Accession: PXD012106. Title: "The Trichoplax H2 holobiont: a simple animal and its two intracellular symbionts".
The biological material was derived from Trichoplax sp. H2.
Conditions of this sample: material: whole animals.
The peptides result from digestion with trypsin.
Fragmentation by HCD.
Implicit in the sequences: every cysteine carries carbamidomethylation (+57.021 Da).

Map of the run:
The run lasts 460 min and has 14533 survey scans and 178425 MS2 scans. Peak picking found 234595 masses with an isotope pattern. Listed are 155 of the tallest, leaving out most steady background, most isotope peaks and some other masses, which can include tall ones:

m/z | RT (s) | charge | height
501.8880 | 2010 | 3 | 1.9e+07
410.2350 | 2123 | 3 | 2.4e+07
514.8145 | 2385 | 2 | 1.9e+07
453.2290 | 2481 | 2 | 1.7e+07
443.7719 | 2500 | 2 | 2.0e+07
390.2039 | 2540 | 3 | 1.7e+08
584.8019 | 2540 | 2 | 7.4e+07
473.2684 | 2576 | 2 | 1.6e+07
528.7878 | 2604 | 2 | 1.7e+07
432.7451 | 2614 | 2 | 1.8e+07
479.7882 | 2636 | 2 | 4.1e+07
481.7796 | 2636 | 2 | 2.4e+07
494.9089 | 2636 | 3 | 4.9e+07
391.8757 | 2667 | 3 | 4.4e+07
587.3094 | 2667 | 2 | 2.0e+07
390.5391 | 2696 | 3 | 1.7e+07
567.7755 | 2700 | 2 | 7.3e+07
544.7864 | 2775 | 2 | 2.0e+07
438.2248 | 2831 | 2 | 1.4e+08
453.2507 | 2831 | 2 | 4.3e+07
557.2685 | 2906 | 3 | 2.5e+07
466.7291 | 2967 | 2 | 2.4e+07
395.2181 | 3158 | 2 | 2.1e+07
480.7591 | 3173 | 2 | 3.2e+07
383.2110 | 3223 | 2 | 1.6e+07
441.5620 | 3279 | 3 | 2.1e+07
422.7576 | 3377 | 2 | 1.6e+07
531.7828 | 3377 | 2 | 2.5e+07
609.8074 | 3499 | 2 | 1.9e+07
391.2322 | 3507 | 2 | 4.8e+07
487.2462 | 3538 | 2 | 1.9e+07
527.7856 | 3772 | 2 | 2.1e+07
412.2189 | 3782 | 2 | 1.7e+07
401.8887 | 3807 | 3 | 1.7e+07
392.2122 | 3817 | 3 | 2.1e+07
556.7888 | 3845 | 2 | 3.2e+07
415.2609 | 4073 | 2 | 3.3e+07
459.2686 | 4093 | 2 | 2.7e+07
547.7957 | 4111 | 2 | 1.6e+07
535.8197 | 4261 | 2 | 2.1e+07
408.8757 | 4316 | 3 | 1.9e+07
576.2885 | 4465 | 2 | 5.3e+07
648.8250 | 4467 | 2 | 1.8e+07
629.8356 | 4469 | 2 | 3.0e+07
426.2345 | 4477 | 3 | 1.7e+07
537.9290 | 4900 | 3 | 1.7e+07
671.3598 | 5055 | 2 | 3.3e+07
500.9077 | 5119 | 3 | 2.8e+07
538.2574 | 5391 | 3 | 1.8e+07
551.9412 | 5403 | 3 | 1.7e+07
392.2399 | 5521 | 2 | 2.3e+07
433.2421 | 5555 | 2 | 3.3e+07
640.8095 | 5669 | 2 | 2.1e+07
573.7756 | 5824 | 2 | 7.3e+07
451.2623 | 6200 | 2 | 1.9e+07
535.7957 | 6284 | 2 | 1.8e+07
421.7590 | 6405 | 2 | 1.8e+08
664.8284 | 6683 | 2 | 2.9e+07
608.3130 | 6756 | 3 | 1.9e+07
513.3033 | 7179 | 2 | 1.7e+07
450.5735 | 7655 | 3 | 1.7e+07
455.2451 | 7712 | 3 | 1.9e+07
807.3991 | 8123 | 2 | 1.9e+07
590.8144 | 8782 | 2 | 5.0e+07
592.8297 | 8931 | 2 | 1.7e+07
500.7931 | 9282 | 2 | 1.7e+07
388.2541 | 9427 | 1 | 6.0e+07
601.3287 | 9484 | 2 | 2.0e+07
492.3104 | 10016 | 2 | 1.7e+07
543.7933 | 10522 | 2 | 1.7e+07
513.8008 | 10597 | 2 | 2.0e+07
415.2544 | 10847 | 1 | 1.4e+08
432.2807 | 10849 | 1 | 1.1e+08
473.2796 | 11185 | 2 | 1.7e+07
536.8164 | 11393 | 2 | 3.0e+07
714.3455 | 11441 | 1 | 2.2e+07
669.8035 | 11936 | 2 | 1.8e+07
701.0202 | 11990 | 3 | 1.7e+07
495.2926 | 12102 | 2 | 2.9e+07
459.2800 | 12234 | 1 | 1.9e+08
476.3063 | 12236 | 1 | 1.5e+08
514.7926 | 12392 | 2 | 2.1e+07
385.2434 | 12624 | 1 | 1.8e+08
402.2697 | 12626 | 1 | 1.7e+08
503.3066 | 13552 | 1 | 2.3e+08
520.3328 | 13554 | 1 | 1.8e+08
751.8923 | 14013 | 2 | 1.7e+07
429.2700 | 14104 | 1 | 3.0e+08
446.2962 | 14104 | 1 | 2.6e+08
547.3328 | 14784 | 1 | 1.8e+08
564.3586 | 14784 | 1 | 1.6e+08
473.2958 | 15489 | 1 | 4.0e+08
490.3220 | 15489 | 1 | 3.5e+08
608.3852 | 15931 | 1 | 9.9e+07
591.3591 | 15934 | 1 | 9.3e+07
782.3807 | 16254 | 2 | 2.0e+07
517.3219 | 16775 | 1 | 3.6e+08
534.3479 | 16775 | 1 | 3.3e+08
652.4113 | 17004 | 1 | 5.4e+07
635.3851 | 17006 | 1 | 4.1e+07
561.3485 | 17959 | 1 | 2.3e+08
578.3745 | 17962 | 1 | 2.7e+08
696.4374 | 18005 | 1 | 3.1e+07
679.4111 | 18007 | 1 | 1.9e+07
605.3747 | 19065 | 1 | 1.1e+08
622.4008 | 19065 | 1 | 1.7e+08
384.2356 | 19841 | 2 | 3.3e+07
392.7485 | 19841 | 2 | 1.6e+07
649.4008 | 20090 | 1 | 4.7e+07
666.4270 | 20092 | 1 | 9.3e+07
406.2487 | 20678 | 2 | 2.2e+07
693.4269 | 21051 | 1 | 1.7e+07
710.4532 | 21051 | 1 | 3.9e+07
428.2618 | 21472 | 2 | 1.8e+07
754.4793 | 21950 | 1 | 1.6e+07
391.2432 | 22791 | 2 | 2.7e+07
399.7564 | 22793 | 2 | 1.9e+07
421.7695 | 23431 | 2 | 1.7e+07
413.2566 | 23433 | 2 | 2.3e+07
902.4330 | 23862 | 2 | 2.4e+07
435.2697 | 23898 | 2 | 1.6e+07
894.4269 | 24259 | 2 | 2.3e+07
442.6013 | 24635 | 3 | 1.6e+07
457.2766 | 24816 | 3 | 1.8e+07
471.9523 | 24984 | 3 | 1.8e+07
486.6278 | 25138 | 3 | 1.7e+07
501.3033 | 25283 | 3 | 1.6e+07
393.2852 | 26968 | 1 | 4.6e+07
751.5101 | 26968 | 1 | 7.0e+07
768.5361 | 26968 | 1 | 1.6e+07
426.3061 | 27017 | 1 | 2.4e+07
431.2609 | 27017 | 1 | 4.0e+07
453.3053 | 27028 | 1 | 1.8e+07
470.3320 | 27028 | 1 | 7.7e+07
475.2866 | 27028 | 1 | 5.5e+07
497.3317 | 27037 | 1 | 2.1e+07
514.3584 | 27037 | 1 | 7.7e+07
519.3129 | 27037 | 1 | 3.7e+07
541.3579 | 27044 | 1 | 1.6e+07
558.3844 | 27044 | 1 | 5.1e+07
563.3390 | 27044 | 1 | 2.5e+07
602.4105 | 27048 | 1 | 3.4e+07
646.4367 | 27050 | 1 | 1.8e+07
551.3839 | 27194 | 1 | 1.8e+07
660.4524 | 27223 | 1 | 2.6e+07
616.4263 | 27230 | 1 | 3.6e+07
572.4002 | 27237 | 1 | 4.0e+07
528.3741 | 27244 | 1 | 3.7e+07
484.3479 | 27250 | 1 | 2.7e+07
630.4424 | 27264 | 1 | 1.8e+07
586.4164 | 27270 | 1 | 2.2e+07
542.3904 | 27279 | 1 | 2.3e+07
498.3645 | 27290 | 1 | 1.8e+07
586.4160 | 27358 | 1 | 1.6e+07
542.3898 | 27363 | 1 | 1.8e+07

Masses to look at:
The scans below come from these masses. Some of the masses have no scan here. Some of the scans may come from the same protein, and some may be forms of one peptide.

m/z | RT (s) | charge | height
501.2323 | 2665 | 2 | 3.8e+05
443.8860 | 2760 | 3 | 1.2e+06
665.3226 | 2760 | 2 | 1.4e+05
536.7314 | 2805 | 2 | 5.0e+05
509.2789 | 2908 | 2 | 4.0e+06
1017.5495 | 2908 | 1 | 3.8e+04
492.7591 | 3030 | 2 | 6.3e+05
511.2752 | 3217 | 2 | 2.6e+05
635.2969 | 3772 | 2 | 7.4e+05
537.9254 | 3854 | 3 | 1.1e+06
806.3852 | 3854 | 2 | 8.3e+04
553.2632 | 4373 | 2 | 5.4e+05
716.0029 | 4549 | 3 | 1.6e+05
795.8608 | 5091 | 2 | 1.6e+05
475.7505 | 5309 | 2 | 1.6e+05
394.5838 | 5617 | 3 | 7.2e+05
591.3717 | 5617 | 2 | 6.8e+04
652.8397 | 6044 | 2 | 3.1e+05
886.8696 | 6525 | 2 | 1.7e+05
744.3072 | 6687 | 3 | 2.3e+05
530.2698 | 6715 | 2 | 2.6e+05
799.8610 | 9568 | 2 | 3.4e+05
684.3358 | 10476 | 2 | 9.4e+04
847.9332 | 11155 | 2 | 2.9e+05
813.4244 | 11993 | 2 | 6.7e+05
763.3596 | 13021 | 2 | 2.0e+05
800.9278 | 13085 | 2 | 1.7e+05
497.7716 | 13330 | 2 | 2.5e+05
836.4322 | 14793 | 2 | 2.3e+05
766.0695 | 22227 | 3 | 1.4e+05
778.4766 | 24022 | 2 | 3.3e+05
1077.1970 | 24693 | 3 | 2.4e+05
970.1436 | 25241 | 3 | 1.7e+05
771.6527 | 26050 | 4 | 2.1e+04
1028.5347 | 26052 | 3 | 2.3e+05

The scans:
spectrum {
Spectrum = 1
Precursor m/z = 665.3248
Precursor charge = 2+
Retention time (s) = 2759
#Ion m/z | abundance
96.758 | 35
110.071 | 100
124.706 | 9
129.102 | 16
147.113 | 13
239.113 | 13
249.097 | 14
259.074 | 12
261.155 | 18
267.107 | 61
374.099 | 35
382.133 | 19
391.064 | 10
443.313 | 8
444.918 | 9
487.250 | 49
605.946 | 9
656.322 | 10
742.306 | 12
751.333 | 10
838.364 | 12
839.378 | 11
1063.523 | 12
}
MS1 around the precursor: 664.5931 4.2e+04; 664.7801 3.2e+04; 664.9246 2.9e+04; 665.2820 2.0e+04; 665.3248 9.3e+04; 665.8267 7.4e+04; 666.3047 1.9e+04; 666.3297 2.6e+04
Matched peaks: 147.113 -> y1, 261.155 -> y2, 487.250 -> y4, 1063.523 -> y9, 267.107 -> b2, 382.133 -> b3, 129.102 -> y1-H2O, 249.097 -> b2-H2O, 239.113 -> a2, 656.322 -> precursor-H2O++, 110.071 -> immonium H
Possible peptides:
1. HEDFSVKPENK (99%)

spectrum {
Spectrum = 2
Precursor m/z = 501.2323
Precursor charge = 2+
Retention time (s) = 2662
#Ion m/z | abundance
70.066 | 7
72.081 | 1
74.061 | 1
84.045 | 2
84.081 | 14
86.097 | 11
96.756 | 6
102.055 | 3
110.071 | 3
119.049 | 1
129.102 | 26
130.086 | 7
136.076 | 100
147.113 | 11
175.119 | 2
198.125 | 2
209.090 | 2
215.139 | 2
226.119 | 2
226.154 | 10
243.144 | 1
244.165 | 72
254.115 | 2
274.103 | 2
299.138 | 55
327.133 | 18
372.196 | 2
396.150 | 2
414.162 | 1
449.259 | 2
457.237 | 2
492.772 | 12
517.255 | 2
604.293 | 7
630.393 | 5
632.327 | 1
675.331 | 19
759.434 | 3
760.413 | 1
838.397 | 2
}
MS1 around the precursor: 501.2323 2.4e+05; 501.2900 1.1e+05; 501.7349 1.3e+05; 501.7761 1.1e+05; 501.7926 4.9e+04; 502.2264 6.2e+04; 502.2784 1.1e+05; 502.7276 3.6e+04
Matched peaks: 147.113 -> y1, 244.165 -> y2, 604.293 -> y6, 675.331 -> y7, 838.397 -> y8, 327.133 -> b2, 129.102 -> y1-H2O, 130.086 -> y1-NH3, 226.154 -> y2-H2O, 299.138 -> a2, 274.103 -> internal TGD, 70.066 -> immonium P, 74.061 -> immonium T, 84.081 -> immonium K-NH3, 136.076 -> immonium Y
Possible peptides:
1. YYASTGDPK (99%)

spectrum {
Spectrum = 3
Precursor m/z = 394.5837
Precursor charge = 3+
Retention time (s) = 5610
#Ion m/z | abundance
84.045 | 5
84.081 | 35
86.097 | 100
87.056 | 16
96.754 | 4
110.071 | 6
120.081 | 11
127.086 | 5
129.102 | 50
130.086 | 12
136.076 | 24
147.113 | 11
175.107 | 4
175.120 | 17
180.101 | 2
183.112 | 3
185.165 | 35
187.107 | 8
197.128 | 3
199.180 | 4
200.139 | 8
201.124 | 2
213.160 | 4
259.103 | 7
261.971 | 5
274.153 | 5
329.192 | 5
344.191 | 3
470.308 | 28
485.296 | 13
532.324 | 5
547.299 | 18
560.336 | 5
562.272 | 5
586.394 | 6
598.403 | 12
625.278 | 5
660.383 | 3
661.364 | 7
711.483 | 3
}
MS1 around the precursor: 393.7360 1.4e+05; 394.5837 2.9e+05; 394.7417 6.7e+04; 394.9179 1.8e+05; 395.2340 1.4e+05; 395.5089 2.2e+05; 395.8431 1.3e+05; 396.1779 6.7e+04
Matched peaks: 175.120 -> y1, 470.308 -> y4, 598.403 -> y5, 711.483 -> y6, 485.296 -> y9++, 213.160 -> b2, 185.165 -> a2, 197.128 -> internal PV, 259.103 -> internal GSN, 84.081 -> immonium K-NH3, 86.097 -> immonium L/I, 87.056 -> immonium N
Possible peptides:
1. LVGSNIKPVVR (99%)

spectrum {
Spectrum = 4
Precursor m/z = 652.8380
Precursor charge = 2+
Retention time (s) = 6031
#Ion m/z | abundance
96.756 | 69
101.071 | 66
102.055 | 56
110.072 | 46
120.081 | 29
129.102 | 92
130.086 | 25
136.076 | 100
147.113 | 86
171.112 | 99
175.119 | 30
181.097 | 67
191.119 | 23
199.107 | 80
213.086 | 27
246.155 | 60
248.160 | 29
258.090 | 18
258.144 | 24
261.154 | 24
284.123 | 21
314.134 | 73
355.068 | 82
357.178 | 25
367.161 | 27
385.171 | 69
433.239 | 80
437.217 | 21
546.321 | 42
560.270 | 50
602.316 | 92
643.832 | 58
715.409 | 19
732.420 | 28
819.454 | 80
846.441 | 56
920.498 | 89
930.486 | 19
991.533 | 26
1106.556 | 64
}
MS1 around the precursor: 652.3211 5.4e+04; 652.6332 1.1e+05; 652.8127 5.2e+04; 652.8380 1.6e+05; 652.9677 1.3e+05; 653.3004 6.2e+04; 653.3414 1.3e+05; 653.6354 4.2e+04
Matched peaks: 147.113 -> y1, 248.160 -> y2, 433.239 -> y4, 546.321 -> y5, 732.420 -> y7, 819.454 -> y8, 920.498 -> y9, 991.533 -> y10, 1106.556 -> y11, 602.316 -> y12++, 199.107 -> b2, 314.134 -> b3, 385.171 -> b4, 129.102 -> y1-H2O, 130.086 -> y1-NH3, 181.097 -> b2-H2O, 367.161 -> b4-H2O, 171.112 -> a2, 357.178 -> a4, 643.832 -> precursor-H2O++, 213.086 -> internal PD, 284.123 -> internal PDA, 101.071 -> immonium Q
Possible peptides:
1. TPDATSSVLGQTK (99%)

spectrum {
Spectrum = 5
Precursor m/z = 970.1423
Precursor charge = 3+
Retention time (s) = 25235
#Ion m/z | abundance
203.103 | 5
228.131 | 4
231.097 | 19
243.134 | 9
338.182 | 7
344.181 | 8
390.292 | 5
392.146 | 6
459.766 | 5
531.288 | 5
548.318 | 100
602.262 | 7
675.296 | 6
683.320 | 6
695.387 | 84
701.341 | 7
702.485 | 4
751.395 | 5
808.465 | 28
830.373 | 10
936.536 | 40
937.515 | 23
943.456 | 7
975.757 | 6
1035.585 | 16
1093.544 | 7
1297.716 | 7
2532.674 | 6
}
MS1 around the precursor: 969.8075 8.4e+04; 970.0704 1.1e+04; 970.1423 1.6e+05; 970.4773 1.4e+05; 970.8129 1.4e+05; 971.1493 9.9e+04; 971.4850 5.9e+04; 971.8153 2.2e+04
Matched peaks: 338.182 -> y2, 548.318 -> y4, 695.387 -> y5, 808.465 -> y6, 936.536 -> y7, 1035.585 -> y8, 1297.716 -> y10, 231.097 -> b2, 344.181 -> b3, 602.262 -> b5, 701.341 -> b6, 830.373 -> b7, 943.456 -> b8, 531.288 -> y4-NH3, 683.320 -> b6-H2O, 203.103 -> a2, 228.131 -> internal VQ, 243.134 -> internal EL, 392.146 -> internal FED
Possible peptides:
1. TELEEVEIYNNFEDFVQLFPIYR isolated at M+1 (98%)

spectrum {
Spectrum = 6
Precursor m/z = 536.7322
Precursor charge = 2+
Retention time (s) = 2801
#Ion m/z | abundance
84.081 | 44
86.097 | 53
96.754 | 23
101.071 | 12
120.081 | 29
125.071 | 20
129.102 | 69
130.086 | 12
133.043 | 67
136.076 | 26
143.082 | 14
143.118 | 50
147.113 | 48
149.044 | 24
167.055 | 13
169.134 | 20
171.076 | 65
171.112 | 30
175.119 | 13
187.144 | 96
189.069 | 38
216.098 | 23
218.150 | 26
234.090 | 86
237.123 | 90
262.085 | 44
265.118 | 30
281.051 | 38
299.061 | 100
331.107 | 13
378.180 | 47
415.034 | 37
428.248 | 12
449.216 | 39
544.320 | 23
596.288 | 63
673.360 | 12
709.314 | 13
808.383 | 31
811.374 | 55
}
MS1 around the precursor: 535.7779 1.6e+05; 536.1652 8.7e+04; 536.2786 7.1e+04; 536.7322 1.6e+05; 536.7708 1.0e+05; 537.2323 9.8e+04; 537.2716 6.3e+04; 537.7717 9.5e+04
Matched peaks: 147.113 -> y1, 218.150 -> y2, 378.180 -> y3, 449.216 -> y4, 596.288 -> y5, 811.374 -> y7, 262.085 -> b2, 129.102 -> y1-H2O, 130.086 -> y1-NH3, 331.107 -> b3-H2O, 133.043 -> a1, 234.090 -> a2, 84.081 -> immonium K-NH3, 101.071 -> immonium Q, 120.081 -> immonium F
Possible peptides:
1. CTSQFACAK (99%)

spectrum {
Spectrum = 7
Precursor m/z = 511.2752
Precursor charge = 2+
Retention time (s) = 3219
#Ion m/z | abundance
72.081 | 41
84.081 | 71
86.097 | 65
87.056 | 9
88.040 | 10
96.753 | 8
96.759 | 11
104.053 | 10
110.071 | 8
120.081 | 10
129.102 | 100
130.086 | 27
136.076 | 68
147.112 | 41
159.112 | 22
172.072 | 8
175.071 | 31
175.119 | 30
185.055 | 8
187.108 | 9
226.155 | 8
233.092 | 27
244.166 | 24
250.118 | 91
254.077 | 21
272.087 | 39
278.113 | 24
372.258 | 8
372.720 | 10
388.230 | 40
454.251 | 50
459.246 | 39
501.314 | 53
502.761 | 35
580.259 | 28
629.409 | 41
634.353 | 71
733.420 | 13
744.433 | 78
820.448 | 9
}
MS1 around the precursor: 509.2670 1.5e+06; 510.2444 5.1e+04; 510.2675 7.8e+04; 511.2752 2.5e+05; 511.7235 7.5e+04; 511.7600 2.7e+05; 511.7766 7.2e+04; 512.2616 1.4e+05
Matched peaks: 175.119 -> y1, 388.230 -> y3, 501.314 -> y4, 629.409 -> y5, 744.433 -> y6, 372.720 -> y6++, 454.251 -> y7++, 278.113 -> b2, 87.056 -> a1, 250.118 -> a2, 502.761 -> precursor-NH3++, 72.081 -> immonium V, 84.081 -> immonium K-NH3, 86.097 -> immonium L/I, 88.040 -> immonium D, 136.076 -> immonium Y
Possible peptides:
1. NYDKLNVR (99%)

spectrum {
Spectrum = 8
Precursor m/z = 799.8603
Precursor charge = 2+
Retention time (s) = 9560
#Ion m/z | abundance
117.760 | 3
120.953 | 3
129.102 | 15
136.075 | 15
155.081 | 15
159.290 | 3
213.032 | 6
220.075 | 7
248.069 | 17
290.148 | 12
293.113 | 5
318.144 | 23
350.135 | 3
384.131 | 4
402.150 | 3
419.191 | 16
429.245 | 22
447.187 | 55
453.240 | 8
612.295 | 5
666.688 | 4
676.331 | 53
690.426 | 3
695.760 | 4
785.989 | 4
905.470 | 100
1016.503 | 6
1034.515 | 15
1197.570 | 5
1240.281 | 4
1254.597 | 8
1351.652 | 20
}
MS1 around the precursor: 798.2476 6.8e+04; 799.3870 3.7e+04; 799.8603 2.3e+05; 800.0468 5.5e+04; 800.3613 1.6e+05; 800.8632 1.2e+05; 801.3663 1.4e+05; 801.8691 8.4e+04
Matched peaks: 612.295 -> y6, 905.470 -> y9, 453.240 -> y9++, 1034.515 -> y10, 1197.570 -> y11, 1254.597 -> y12, 1351.652 -> y13, 676.331 -> y13++, 248.069 -> b2, 129.102 -> y1-H2O, 1016.503 -> y10-H2O, 384.131 -> b4-H2O, 220.075 -> a2, 155.081 -> internal PG, 293.113 -> internal YE, 318.144 -> internal PGY, 350.135 -> internal GYE, 447.187 -> internal PGYE, 136.075 -> immonium Y
Possible peptides:
1. SCPGYEPPVSFSGSK (90%)

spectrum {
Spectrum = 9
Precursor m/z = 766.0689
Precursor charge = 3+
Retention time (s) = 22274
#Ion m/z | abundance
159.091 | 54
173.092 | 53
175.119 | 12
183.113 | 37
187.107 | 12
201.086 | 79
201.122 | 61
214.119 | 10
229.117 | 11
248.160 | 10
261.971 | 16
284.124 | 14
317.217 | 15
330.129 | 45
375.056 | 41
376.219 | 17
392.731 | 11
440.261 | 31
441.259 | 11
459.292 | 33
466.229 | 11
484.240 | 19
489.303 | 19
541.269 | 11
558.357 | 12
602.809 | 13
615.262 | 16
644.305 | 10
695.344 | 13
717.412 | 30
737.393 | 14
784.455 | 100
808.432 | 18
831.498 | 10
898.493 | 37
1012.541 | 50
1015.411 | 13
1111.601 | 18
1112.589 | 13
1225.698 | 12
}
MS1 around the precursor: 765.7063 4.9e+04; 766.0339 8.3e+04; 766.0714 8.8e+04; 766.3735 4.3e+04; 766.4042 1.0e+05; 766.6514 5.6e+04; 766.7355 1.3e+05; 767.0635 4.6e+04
Matched peaks: no ion series assigned
Possible peptides: unknown

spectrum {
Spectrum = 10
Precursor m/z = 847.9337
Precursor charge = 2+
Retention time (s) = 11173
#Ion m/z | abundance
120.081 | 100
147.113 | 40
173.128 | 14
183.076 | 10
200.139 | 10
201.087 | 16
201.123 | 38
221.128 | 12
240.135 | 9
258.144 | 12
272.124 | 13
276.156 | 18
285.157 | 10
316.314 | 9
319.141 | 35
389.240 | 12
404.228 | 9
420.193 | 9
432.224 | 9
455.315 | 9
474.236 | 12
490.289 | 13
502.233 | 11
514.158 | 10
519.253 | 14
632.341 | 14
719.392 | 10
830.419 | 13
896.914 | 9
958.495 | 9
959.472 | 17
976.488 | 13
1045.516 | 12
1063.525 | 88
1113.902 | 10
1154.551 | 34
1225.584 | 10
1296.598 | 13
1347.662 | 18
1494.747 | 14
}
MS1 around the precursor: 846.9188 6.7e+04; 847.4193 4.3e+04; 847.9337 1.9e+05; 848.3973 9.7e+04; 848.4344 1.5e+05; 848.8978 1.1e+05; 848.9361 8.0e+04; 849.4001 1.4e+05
Matched peaks: 147.113 -> y1, 276.156 -> y2, 389.240 -> y3, 490.289 -> y4, 719.392 -> y6, 1063.525 -> y9, 1347.662 -> y12, 1494.747 -> y13, 201.123 -> b2, 519.253 -> b5, 632.341 -> b6, 976.488 -> b9, 258.144 -> y2-H2O, 958.495 -> y8-H2O, 959.472 -> y8-NH3, 1045.516 -> y9-H2O, 502.233 -> b5-NH3, 173.128 -> a2, 285.157 -> internal GNL, 319.141 -> internal FGN, 432.224 -> internal FGNL, 120.081 -> immonium F
Possible peptides:
1. VTFGNLSQETQTIEK (99%)

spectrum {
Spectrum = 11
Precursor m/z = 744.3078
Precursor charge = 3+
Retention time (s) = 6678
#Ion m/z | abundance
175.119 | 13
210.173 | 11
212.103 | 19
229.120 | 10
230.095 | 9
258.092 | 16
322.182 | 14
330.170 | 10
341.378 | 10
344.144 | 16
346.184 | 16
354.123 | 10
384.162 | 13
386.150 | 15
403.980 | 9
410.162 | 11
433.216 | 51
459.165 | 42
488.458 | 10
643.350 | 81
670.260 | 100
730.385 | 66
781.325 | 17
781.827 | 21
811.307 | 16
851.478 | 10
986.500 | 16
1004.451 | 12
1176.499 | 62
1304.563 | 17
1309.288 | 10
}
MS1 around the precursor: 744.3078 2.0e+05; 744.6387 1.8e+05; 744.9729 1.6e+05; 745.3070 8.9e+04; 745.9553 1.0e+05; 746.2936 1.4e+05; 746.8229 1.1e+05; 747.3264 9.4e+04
Matched peaks: 175.119 -> y1, 346.184 -> y3, 433.216 -> y4, 643.350 -> y6, 322.182 -> y6++, 730.385 -> y7, 1004.451 -> y10, 1176.499 -> y12, 1304.563 -> y13, 781.325 -> y15++, 212.103 -> b2, 459.165 -> b4, 670.260 -> b6, 354.123 -> b3-H2O, 344.144 -> a3, 230.095 -> internal PC-CO, 258.092 -> internal PC, 386.150 -> internal PCQ, 781.827 -> y15++ M+1
Possible peptides:
1. NPCSPNPCQN(deam)GGGCSPLSGNR (95%)

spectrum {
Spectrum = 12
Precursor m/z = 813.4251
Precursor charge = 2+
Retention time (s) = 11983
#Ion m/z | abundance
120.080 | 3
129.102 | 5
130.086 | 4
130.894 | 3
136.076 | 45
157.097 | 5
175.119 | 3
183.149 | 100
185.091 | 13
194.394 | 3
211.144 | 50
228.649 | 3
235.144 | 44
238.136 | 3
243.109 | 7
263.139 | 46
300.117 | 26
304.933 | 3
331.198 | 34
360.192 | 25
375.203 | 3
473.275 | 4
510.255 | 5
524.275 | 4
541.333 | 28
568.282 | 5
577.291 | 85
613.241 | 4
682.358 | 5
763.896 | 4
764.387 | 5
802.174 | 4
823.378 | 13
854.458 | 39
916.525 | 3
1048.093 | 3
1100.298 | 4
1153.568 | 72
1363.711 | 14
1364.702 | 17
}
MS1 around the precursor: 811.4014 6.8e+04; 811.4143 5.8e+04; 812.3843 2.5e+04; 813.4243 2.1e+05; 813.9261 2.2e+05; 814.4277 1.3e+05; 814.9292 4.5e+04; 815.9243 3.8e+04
Matched peaks: 331.198 -> y3, 541.333 -> y5, 854.458 -> y8, 1153.568 -> y11, 577.291 -> y11++, 1363.711 -> y13, 682.358 -> y13++, 763.896 -> y14++, 263.139 -> b2, 360.192 -> b3, 473.275 -> b4, 129.102 -> y1-H2O, 130.086 -> y1-NH3, 568.282 -> y11-H2O++, 235.144 -> a2, 157.097 -> internal PS-CO, 183.149 -> internal PL-CO, 185.091 -> internal PS, 211.144 -> internal PL, 300.117 -> internal PSD, 510.255 -> internal PLPSD, 136.076 -> immonium Y
Possible peptides:
1. VYPLPSDPSEPLPSK (99%)

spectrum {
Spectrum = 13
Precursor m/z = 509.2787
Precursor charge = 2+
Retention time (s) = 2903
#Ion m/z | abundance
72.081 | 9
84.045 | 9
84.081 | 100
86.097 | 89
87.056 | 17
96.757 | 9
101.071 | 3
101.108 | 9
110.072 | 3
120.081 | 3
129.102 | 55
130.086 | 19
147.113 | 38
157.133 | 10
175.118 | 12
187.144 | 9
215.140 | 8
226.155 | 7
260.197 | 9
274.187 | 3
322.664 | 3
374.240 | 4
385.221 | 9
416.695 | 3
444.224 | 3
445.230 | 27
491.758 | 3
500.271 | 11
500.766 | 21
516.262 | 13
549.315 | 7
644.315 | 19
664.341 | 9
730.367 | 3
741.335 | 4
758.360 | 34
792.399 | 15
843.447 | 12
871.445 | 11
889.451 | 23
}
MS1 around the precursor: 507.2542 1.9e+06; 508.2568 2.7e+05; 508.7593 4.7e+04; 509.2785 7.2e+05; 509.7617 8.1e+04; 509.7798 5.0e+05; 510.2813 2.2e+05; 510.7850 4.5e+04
Matched peaks: 175.118 -> y1, 274.187 -> y2, 549.315 -> y4, 664.341 -> y5, 792.399 -> y6, 889.451 -> y7, 445.230 -> y7++, 226.155 -> b2, 385.221 -> y3-NH3, 871.445 -> y7-H2O, 101.108 -> a1, 500.271 -> precursor-H2O++, 500.766 -> precursor-NH3++, 72.081 -> immonium V, 84.045 -> immonium Q-NH3, 84.081 -> immonium K-NH3, 101.071 -> immonium Q, 120.081 -> immonium F
Possible peptides:
1. KPQDFQVR (98%)
Probably mixed in: RVEMQNLK/2 at m/z 509.28, with 147.113 -> y1, 260.197 -> y2, 374.240 -> y3, 516.262 -> b4, 644.315 -> b5, 758.360 -> b6

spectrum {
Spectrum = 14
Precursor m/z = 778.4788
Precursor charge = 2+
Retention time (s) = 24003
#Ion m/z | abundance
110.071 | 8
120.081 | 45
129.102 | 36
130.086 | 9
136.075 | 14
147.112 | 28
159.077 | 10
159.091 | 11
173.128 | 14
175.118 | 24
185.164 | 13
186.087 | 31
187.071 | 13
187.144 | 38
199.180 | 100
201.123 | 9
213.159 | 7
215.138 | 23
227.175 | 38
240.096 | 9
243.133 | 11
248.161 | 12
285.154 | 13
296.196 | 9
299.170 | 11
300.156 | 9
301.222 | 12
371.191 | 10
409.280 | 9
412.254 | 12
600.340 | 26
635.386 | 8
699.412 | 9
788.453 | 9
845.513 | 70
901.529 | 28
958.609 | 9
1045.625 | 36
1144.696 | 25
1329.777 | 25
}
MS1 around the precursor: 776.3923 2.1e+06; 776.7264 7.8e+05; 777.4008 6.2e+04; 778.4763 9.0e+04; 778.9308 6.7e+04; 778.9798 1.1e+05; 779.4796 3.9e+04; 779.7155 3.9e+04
Matched peaks: 147.112 -> y1, 845.513 -> y7, 1045.625 -> y9, 1144.696 -> y10, 1329.777 -> y12, 227.175 -> b2, 412.254 -> b4, 129.102 -> y1-H2O, 130.086 -> y1-NH3, 199.180 -> a2, 173.128 -> internal SI-CO, 185.164 -> internal LV-CO, 186.087 -> internal GQ, 201.123 -> internal SI, 213.159 -> internal LV, 215.138 -> internal EL-CO, 243.133 -> internal EL, 285.154 -> internal GQV, 299.170 -> internal LGQ, 600.340 -> internal PLFEL, 120.081 -> immonium F
Possible peptides:
1. LLGQVSIPLFELVK (99%)

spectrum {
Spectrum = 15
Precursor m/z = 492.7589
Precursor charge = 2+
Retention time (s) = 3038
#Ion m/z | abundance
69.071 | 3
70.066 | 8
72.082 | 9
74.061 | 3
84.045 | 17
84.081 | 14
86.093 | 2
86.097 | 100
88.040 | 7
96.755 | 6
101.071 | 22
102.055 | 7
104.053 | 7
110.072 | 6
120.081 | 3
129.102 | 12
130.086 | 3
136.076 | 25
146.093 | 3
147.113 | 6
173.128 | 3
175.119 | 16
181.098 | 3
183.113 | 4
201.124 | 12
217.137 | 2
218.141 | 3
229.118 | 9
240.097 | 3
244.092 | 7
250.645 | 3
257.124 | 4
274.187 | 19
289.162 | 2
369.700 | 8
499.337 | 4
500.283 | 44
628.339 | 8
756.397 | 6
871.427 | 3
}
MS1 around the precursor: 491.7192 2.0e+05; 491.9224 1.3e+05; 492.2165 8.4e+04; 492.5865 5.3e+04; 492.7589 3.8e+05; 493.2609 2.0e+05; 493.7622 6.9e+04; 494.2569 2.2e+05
Matched peaks: 175.119 -> y1, 274.187 -> y2, 500.283 -> y4, 250.645 -> y4++, 628.339 -> y5, 756.397 -> y6, 871.427 -> y7, 229.118 -> b2, 369.700 -> y6-H2O++, 201.124 -> a2, 244.092 -> internal DQ, 257.124 -> internal QQ, 70.066 -> immonium P, 72.082 -> immonium V, 84.045 -> immonium E-H2O, 86.097 -> immonium L/I, 88.040 -> immonium D, 101.071 -> immonium Q, 102.055 -> immonium E
Possible peptides:
1. IDQQPEVR (99%)

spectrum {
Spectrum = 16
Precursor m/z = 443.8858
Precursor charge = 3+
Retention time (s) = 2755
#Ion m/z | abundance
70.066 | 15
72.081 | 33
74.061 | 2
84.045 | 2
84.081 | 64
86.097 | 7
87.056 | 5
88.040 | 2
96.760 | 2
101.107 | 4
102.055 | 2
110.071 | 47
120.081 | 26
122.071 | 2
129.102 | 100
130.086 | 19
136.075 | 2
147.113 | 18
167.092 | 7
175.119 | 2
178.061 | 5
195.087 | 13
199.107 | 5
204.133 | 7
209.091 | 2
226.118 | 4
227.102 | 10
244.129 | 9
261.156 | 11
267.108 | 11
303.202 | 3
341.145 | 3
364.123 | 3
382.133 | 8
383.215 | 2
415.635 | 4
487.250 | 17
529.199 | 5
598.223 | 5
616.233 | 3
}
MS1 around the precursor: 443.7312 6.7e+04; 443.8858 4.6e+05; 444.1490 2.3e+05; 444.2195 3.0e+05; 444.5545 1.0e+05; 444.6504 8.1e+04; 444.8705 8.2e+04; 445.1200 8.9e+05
Same neutral mass as scan 1, in a different charge state and at about the same time. Recurring here: that scan's b2, b3, y1, y2 and y4.
Matched peaks: 147.113 -> y1, 74.061 -> y1++, 261.156 -> y2, 487.250 -> y4, 244.129 -> y4++, 267.108 -> b2, 382.133 -> b3, 529.199 -> b4, 616.233 -> b5, 129.102 -> y1-H2O, 130.086 -> y1-NH3, 364.123 -> b3-H2O, 598.223 -> b5-H2O, 199.107 -> internal PE-CO, 209.091 -> internal PE-H2O, 227.102 -> internal PE, 341.145 -> internal PEN, 70.066 -> immonium P, 72.081 -> immonium V, 84.045 -> immonium E-H2O, 84.081 -> immonium K-NH3, 87.056 -> immonium N, 88.040 -> immonium D, 101.107 -> immonium K, 102.055 -> immonium E, 110.071 -> immonium H, 120.081 -> immonium F
Possible peptides:
1. HEDFSVKPENK (99%)

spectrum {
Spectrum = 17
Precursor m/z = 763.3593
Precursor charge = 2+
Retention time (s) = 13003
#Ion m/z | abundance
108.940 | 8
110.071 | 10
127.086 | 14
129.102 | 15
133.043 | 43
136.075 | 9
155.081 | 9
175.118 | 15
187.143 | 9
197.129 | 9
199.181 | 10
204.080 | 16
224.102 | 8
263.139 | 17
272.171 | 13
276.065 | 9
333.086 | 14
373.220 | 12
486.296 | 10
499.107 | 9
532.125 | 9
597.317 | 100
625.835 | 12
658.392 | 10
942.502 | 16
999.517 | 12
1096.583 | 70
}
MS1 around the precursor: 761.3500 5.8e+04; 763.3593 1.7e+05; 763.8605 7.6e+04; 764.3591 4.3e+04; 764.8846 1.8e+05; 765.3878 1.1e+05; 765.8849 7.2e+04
Matched peaks: 175.118 -> y1, 272.171 -> y2, 373.220 -> y3, 486.296 -> y4, 942.502 -> y8, 999.517 -> y9, 1096.583 -> y10, 597.317 -> y11++, 625.835 -> y12++, 276.065 -> b2, 333.086 -> b3, 133.043 -> a1, 127.086 -> internal GP-CO, 155.081 -> internal GP
Possible peptides:
1. CDGPPGPPFDITPR (99%)

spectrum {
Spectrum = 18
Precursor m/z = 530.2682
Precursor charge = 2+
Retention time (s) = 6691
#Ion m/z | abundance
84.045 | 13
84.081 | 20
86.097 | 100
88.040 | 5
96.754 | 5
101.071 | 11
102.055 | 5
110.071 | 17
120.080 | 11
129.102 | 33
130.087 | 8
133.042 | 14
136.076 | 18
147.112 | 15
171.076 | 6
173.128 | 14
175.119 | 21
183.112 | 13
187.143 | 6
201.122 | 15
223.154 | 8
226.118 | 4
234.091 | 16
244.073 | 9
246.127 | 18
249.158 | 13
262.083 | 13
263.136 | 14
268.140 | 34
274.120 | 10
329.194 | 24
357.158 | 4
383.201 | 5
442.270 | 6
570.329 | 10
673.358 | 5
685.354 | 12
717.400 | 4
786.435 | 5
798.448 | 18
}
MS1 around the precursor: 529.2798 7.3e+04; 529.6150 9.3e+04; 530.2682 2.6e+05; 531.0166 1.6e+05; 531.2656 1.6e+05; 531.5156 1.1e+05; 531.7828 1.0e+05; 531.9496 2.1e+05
Matched peaks: 175.119 -> y1, 329.194 -> y3, 442.270 -> y4, 570.329 -> y5, 685.354 -> y6, 798.448 -> y7, 262.083 -> b2, 244.073 -> b2-H2O, 357.158 -> b3-H2O, 133.042 -> a1, 234.091 -> a2, 84.045 -> immonium Q-NH3, 86.097 -> immonium L/I, 88.040 -> immonium D, 101.071 -> immonium Q
Possible peptides:
1. CTLDQLPGR (99%)

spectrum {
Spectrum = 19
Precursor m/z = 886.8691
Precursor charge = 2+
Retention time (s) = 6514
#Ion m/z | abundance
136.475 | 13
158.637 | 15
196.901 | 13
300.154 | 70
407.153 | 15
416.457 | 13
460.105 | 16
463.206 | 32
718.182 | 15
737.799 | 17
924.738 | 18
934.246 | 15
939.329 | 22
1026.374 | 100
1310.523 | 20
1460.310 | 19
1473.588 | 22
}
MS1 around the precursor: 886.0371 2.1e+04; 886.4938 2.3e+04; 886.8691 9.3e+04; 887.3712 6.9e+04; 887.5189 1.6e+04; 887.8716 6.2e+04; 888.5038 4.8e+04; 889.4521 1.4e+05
Matched peaks: 463.206 -> y3, 939.329 -> y7, 1026.374 -> y8, 1473.588 -> y13, 300.154 -> b3, 1310.523 -> b13
Possible peptides:
1. DAIYGAGVSSCNDCQR (90%)

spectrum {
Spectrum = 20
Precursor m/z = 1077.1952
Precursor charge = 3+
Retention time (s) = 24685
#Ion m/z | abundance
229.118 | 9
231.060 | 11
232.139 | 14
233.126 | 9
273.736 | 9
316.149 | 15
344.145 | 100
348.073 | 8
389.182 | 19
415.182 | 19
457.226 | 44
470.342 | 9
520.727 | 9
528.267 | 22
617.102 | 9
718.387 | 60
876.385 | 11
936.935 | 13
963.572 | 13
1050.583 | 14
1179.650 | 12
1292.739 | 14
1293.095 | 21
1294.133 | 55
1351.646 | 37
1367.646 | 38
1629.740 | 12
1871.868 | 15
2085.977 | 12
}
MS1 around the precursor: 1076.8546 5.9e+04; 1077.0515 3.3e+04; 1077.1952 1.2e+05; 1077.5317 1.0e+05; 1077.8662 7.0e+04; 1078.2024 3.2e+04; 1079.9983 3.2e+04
Matched peaks: 232.139 -> y2, 718.387 -> y6, 1050.583 -> y9, 1367.646 -> y12, 1629.740 -> y14, 1871.868 -> y16, 2085.977 -> y18, 1294.133 -> y22++, 231.060 -> b2, 344.145 -> b3, 457.226 -> b4, 528.267 -> b5, 316.149 -> a3, 229.118 -> internal DI, 389.182 -> internal PYQ
Possible peptides:
1. DDIIANPYQITIEIFDSDDFGKPEFIGR isolated at M+1 (55%)
2. DDIIAN(deam)PYQITIEIFDSDDFGKPEFIGR (35%)

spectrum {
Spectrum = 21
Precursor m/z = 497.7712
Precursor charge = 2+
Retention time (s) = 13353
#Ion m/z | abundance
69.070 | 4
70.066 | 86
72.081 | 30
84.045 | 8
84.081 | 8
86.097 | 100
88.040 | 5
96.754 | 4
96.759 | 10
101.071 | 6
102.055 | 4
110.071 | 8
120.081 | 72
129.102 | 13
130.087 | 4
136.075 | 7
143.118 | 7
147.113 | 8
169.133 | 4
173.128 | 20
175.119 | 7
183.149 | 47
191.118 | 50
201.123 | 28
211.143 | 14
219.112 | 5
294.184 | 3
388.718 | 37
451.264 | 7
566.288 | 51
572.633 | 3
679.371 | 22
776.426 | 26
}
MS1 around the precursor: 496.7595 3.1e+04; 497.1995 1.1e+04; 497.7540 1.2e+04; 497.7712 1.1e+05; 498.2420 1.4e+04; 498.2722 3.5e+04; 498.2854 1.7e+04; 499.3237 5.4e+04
Matched peaks: 175.119 -> y1, 451.264 -> y3, 566.288 -> y4, 679.371 -> y5, 776.426 -> y6, 388.718 -> y6++, 219.112 -> b2, 191.118 -> a2, 183.149 -> internal PI-CO, 211.143 -> internal PI, 70.066 -> immonium P, 86.097 -> immonium L/I, 88.040 -> immonium D, 120.081 -> immonium F, 136.075 -> immonium Y
Possible peptides:
1. AFPIDLYR (99%)

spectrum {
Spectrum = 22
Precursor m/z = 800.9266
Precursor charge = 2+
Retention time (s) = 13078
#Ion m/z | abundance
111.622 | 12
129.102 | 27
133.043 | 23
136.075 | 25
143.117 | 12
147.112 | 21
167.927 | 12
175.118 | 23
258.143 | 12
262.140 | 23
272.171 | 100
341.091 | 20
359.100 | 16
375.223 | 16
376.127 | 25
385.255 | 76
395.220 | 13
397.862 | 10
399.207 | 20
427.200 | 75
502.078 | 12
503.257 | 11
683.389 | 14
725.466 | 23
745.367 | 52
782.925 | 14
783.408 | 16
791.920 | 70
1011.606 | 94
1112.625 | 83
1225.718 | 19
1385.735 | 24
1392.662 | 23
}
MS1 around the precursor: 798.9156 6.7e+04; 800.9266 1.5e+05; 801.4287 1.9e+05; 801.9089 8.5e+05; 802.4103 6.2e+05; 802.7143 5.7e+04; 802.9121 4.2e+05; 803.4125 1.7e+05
Matched peaks: 175.118 -> y1, 272.171 -> y2, 385.255 -> y3, 725.466 -> y6, 1011.606 -> y9, 1112.625 -> y10, 1225.718 -> y11, 1385.735 -> y12, 376.127 -> b3, 359.100 -> b3-NH3, 791.920 -> precursor-H2O++, 133.043 -> immonium C(cam)
Possible peptides:
1. QSCLTGTQLNILPR (99%)

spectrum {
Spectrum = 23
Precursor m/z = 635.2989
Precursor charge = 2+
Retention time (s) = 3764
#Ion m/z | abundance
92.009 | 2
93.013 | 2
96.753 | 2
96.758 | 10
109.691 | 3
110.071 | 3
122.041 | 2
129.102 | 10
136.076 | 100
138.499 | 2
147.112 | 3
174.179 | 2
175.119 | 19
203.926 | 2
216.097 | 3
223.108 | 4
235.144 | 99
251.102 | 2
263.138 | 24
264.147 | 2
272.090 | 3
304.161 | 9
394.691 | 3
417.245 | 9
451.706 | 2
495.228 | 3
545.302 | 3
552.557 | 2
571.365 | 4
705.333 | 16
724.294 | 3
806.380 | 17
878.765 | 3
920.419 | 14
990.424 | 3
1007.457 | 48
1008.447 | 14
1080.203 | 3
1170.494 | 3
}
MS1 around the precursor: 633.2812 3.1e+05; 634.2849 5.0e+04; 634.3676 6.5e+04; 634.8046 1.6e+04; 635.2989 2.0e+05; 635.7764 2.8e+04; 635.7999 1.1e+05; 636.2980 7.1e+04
Matched peaks: 175.119 -> y1, 304.161 -> y2, 417.245 -> y3, 545.302 -> y4, 705.333 -> y5, 806.380 -> y6, 920.419 -> y7, 1007.457 -> y8, 263.138 -> b2, 394.691 -> y6-H2O++, 451.706 -> y7-H2O++, 990.424 -> y8-NH3, 495.228 -> y8-H2O++, 235.144 -> a2, 216.097 -> internal NT, 223.108 -> internal YS-CO, 251.102 -> internal YS, 136.076 -> immonium Y
Possible peptides:
1. VYSNTCQLER (99%)

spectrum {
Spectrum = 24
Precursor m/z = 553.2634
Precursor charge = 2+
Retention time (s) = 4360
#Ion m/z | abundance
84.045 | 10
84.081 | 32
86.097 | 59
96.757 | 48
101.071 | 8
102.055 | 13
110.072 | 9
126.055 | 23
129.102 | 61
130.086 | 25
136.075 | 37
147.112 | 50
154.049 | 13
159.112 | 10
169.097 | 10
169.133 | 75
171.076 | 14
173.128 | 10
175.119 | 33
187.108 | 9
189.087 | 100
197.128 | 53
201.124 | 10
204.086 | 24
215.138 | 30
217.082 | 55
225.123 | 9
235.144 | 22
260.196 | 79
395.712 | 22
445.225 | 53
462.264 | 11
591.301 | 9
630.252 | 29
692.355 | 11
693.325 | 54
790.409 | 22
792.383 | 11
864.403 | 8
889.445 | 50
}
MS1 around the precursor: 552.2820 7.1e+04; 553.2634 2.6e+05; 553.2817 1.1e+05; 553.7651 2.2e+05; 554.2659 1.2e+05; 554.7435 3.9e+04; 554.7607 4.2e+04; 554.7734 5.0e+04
Matched peaks: 147.112 -> y1, 260.196 -> y2, 693.325 -> y6, 792.383 -> y7, 889.445 -> y8, 445.225 -> y8++, 217.082 -> b2, 129.102 -> y1-H2O, 130.086 -> y1-NH3, 189.087 -> a2, 169.133 -> internal PV-CO, 197.128 -> internal PV, 630.252 -> internal PVCASD, 84.045 -> immonium E-H2O, 84.081 -> immonium K-NH3, 86.097 -> immonium L/I, 102.055 -> immonium E
Possible peptides:
1. SEPVCASDLK (99%)

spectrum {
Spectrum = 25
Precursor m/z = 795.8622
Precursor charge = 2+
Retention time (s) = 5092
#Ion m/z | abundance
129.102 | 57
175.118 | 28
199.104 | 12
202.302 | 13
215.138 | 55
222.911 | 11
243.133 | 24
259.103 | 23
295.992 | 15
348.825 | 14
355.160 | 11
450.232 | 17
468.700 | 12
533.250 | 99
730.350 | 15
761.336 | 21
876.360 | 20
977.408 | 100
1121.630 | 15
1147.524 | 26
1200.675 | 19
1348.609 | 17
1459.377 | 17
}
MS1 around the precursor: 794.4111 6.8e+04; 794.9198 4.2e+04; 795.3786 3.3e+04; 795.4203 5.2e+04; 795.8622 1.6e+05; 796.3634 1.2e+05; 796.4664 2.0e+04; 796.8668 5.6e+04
Matched peaks: 175.118 -> y1, 533.250 -> y4, 761.336 -> y6, 876.360 -> y7, 977.408 -> y8, 1147.524 -> y10, 243.133 -> b2, 215.138 -> a2, 259.103 -> internal SNG
Possible peptides:
1. LESNGITDNNPTCR (99%)

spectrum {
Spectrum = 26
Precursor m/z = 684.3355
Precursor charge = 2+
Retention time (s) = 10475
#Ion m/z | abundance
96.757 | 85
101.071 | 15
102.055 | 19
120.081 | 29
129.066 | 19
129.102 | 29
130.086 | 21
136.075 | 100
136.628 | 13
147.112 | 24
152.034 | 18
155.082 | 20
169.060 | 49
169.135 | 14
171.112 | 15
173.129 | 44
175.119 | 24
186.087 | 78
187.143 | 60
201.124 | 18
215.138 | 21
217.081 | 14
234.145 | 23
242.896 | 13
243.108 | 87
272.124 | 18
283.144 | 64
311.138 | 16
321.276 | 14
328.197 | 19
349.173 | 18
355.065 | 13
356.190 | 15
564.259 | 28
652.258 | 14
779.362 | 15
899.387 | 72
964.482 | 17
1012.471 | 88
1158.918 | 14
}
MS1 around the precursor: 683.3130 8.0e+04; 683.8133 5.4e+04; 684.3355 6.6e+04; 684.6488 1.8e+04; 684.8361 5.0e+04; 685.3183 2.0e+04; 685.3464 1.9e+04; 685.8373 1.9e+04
Matched peaks: 147.112 -> y1, 234.145 -> y2, 349.173 -> y3, 899.387 -> y7, 1012.471 -> y8, 186.087 -> b2, 243.108 -> b3, 356.190 -> b4, 129.102 -> y1-H2O, 130.086 -> y1-NH3, 169.060 -> b2-NH3, 328.197 -> a4, 171.112 -> internal GI, 101.071 -> immonium Q, 136.075 -> immonium Y
Possible peptides:
1. GQGILNYCLDSK (99%)

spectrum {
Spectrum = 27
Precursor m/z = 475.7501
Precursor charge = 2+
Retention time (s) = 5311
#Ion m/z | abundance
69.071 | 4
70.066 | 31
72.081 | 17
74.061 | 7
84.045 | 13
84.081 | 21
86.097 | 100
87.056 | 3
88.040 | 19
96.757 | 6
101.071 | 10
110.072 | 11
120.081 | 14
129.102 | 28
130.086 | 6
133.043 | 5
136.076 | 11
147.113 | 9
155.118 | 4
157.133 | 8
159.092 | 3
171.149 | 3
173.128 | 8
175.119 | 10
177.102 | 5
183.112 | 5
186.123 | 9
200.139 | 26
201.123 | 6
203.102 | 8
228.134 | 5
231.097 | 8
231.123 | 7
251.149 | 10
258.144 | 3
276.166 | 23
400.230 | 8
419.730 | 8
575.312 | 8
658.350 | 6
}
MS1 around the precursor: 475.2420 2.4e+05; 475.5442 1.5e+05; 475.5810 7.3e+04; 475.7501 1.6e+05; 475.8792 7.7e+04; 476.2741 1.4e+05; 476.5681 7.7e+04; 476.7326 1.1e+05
Matched peaks: 175.119 -> y1, 231.097 -> b2, 74.061 -> a1, 203.102 -> a2, 70.066 -> immonium P, 84.045 -> immonium E-H2O, 86.097 -> immonium L/I, 136.076 -> immonium Y
Possible peptides:
1. TEYTLAPR (85%)

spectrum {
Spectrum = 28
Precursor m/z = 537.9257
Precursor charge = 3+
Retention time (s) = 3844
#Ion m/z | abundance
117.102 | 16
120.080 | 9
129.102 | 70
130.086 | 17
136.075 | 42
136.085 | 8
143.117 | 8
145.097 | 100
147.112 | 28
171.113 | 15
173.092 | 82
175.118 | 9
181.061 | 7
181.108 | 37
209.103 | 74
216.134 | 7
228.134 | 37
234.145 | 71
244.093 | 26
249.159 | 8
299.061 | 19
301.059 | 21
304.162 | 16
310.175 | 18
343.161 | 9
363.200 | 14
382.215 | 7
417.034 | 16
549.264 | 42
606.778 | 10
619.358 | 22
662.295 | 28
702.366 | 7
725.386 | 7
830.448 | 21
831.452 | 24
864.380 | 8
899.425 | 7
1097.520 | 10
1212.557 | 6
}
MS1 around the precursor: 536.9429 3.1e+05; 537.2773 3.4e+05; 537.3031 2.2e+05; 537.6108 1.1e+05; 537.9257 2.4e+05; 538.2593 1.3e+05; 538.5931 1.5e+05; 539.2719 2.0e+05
Matched peaks: 147.112 -> y1, 234.145 -> y2, 899.425 -> y8, 1097.520 -> y10, 549.264 -> y10++, 1212.557 -> y11, 606.778 -> y11++, 173.092 -> b2, 129.102 -> y1-H2O, 130.086 -> y1-NH3, 216.134 -> y2-H2O, 662.295 -> y12-NH3++, 145.097 -> a2, 143.117 -> internal AV-CO, 171.113 -> internal AV, 228.134 -> internal VQ, 244.093 -> internal QD, 343.161 -> internal VQD
Possible peptides:
1. TAVQDPTGDHQLDSK (90%)

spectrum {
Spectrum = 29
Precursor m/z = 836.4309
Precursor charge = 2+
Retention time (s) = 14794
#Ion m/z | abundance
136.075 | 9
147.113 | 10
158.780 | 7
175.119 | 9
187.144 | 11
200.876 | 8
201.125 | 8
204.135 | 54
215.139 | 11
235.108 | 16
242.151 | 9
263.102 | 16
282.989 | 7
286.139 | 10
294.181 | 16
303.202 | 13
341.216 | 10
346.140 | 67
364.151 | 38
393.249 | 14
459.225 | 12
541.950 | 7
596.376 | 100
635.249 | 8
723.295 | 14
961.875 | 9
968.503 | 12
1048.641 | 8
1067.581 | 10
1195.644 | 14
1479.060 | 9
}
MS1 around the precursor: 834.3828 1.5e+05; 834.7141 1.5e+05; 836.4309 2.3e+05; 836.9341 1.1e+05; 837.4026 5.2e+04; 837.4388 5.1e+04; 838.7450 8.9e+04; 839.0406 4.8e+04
Matched peaks: 147.113 -> y1, 204.135 -> y2, 303.202 -> y3, 596.376 -> y6, 968.503 -> y9, 1067.581 -> y10, 1195.644 -> y11, 263.102 -> b2, 364.151 -> b3, 346.140 -> b3-H2O, 459.225 -> b4-H2O, 235.108 -> a2, 187.144 -> internal TI-CO, 215.139 -> internal TI, 242.151 -> internal IQ, 294.181 -> internal PPV, 341.216 -> internal IQV, 393.249 -> internal PPVV
Possible peptides:
1. DFTIQVNEEPPVVGK (99%)

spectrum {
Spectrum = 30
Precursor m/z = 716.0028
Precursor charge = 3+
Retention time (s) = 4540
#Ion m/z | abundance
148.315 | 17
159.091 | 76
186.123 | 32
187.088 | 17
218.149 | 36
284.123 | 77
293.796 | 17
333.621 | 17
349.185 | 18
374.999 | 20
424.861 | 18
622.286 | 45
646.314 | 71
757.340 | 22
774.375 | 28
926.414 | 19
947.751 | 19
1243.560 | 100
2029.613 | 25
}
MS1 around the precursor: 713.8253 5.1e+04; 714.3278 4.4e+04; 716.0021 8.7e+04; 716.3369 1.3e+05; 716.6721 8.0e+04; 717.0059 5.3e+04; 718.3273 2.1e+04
Matched peaks: 218.149 -> y2, 646.314 -> y6, 774.375 -> y7, 1243.560 -> y11, 622.286 -> y11++, 349.185 -> b3, 757.340 -> y7-NH3, 186.123 -> internal GK, 284.123 -> internal PAD, 159.091 -> immonium W
Possible peptides:
1. YGKPNQNTPADWQENGQAK (90%)

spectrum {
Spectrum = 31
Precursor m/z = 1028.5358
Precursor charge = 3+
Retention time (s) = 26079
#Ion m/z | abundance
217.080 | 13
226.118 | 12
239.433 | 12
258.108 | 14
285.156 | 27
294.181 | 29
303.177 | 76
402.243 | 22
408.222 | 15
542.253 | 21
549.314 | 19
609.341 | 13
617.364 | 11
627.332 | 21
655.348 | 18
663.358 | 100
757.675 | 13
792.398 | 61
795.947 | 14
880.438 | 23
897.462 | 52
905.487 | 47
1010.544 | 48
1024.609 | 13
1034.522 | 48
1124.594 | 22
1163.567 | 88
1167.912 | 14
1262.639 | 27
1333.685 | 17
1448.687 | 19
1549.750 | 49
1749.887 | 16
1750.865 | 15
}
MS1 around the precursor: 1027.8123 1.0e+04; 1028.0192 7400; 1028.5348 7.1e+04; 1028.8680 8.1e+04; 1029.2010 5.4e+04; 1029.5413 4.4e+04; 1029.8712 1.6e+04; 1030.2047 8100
Matched peaks: 303.177 -> y2, 402.243 -> y3, 549.314 -> y4, 663.358 -> y5, 792.398 -> y6, 905.487 -> y7, 1034.522 -> y8, 1163.567 -> y9, 1262.639 -> y10, 1333.685 -> y11, 1448.687 -> y12, 1549.750 -> y13, 1749.887 -> y15, 285.156 -> b3, 542.253 -> b5, 655.348 -> b6, 897.462 -> b8, 1010.544 -> b9, 1124.594 -> b10, 880.438 -> b8-NH3, 217.080 -> internal TD, 258.108 -> internal QE, 627.332 -> internal PLTVTD
Possible peptides:
1. NAVQELELLNPLTVTDAVEEIENFVQR (99%)

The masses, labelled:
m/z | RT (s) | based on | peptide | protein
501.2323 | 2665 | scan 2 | YYASTGDPK | C2 domain-containing protein (B3S2U9)
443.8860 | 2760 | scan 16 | HEDFSVKPENK | Uncharacterized protein (B3RLQ9)
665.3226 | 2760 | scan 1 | HEDFSVKPENK | Uncharacterized protein (B3RLQ9)
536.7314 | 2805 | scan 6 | CTSQFACAK | Uncharacterized protein (B3RMH3)
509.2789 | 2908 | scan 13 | KPQDFQVR | C2 domain-containing protein (B3S2U9)
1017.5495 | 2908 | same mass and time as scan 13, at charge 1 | KPQDFQVR | C2 domain-containing protein (B3S2U9)
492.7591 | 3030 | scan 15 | IDQQPEVR | Agrin (B3S003)
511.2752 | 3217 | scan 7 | NYDKLNVR | Uncharacterized protein (B3RLQ9)
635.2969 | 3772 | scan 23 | VYSNTCQLER | Agrin (B3S003)
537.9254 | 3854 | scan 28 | TAVQDPTGDHQLDSK | Agrin (B3S003)
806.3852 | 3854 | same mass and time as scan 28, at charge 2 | TAVQDPTGDHQLDSK | Agrin (B3S003)
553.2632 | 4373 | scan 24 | SEPVCASDLK | Agrin (B3S003)
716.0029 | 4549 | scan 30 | YGKPNQNTPADWQENGQAK | Uncharacterized protein (B3RLQ9)
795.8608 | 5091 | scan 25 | LESNGITDNNPTCR | Agrin (B3S003)
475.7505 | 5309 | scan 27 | TEYTLAPR | C2 domain-containing protein (B3S2U9)
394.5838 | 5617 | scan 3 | LVGSNIKPVVR | C2 domain-containing protein (B3S2U9)
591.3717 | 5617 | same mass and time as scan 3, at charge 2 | LVGSNIKPVVR | C2 domain-containing protein (B3S2U9)
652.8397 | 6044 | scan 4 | TPDATSSVLGQTK | Uncharacterized protein (B3RLQ9)
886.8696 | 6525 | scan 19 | DAIYGAGVSSCNDCQR | Agrin (B3S003)
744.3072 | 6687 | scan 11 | NPCSPNPCQN(deam)GGGCSPLSGNR | Agrin (B3S003)
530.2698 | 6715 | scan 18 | CTLDQLPGR | C2 domain-containing protein (B3S2U9)
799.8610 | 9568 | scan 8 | SCPGYEPPVSFSGSK | Agrin (B3S003)
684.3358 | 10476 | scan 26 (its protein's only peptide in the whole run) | GQGILNYCLDSK | Uncharacterized protein (B3RU11) (rests on one peptide)
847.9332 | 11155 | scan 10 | VTFGNLSQETQTIEK | C2 domain-containing protein (B3S2U9)
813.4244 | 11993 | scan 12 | VYPLPSDPSEPLPSK | C2 domain-containing protein (B3S2U9)
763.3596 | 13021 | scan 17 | CDGPPGPPFDITPR | C2 domain-containing protein (B3S2U9)
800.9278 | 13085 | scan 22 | QSCLTGTQLNILPR | Agrin (B3S003)
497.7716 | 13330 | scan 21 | AFPIDLYR | Uncharacterized protein (B3RMH3)
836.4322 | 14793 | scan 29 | DFTIQVNEEPPVVGK | Agrin (B3S003)
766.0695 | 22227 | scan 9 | unknown | -
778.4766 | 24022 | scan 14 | LLGQVSIPLFELVK | C2 domain-containing protein (B3S2U9)
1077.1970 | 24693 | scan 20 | DDIIANPYQITIEIFDSDDFGKPEFIGR isolated at M+1 (uncertain) | C2 domain-containing protein (B3S2U9)
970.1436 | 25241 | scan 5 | TELEEVEIYNNFEDFVQLFPIYR isolated at M+1 | C2 domain-containing protein (B3S2U9)
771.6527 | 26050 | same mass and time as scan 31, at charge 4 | NAVQELELLNPLTVTDAVEEIENFVQR | C2 domain-containing protein (B3S2U9)
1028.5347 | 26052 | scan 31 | NAVQELELLNPLTVTDAVEEIENFVQR | C2 domain-containing protein (B3S2U9)

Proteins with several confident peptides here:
- Scans 1, 4, 7, 16 and 30: 4 peptides of Uncharacterized protein (TRIADDRAFT_19124, B3RLQ9, Trichoplax adhaerens). These scans cover residues 5-15, 30-37, 373-391 and 404-416 of its 487 residues.
- Scans 2, 3, 5, 10, 12, 13, 14, 17, 18, 20, 27 and 31: 12 peptides of C2 domain-containing protein (TRIADDRAFT_58489, B3S2U9, Trichoplax adhaerens). These scans cover residues 60-73, 181-188, 197-207, 637-663, 995-1002, 1040-1054, 1076-1103, 1333-1341, 1362-1384, 1408-1422, 1654-1667 and 1788-1796 of its 1891 residues.
- Scans 6 and 21: 2 peptides of Uncharacterized protein (TRIADDRAFT_63702, B3RMH3, Trichoplax adhaerens). These scans cover residues 100-107 and 249-257 of its 275 residues.
- Scans 8, 11, 15, 19, 22, 23, 24, 25, 28 and 29: 10 peptides of Agrin (TRIADDRAFT_57635, B3S003, Trichoplax adhaerens). These scans cover residues 127-141, 176-209, 231-244, 431-445, 524-544, 714-721, 777-792 and 1372-1386 of its 1556 residues.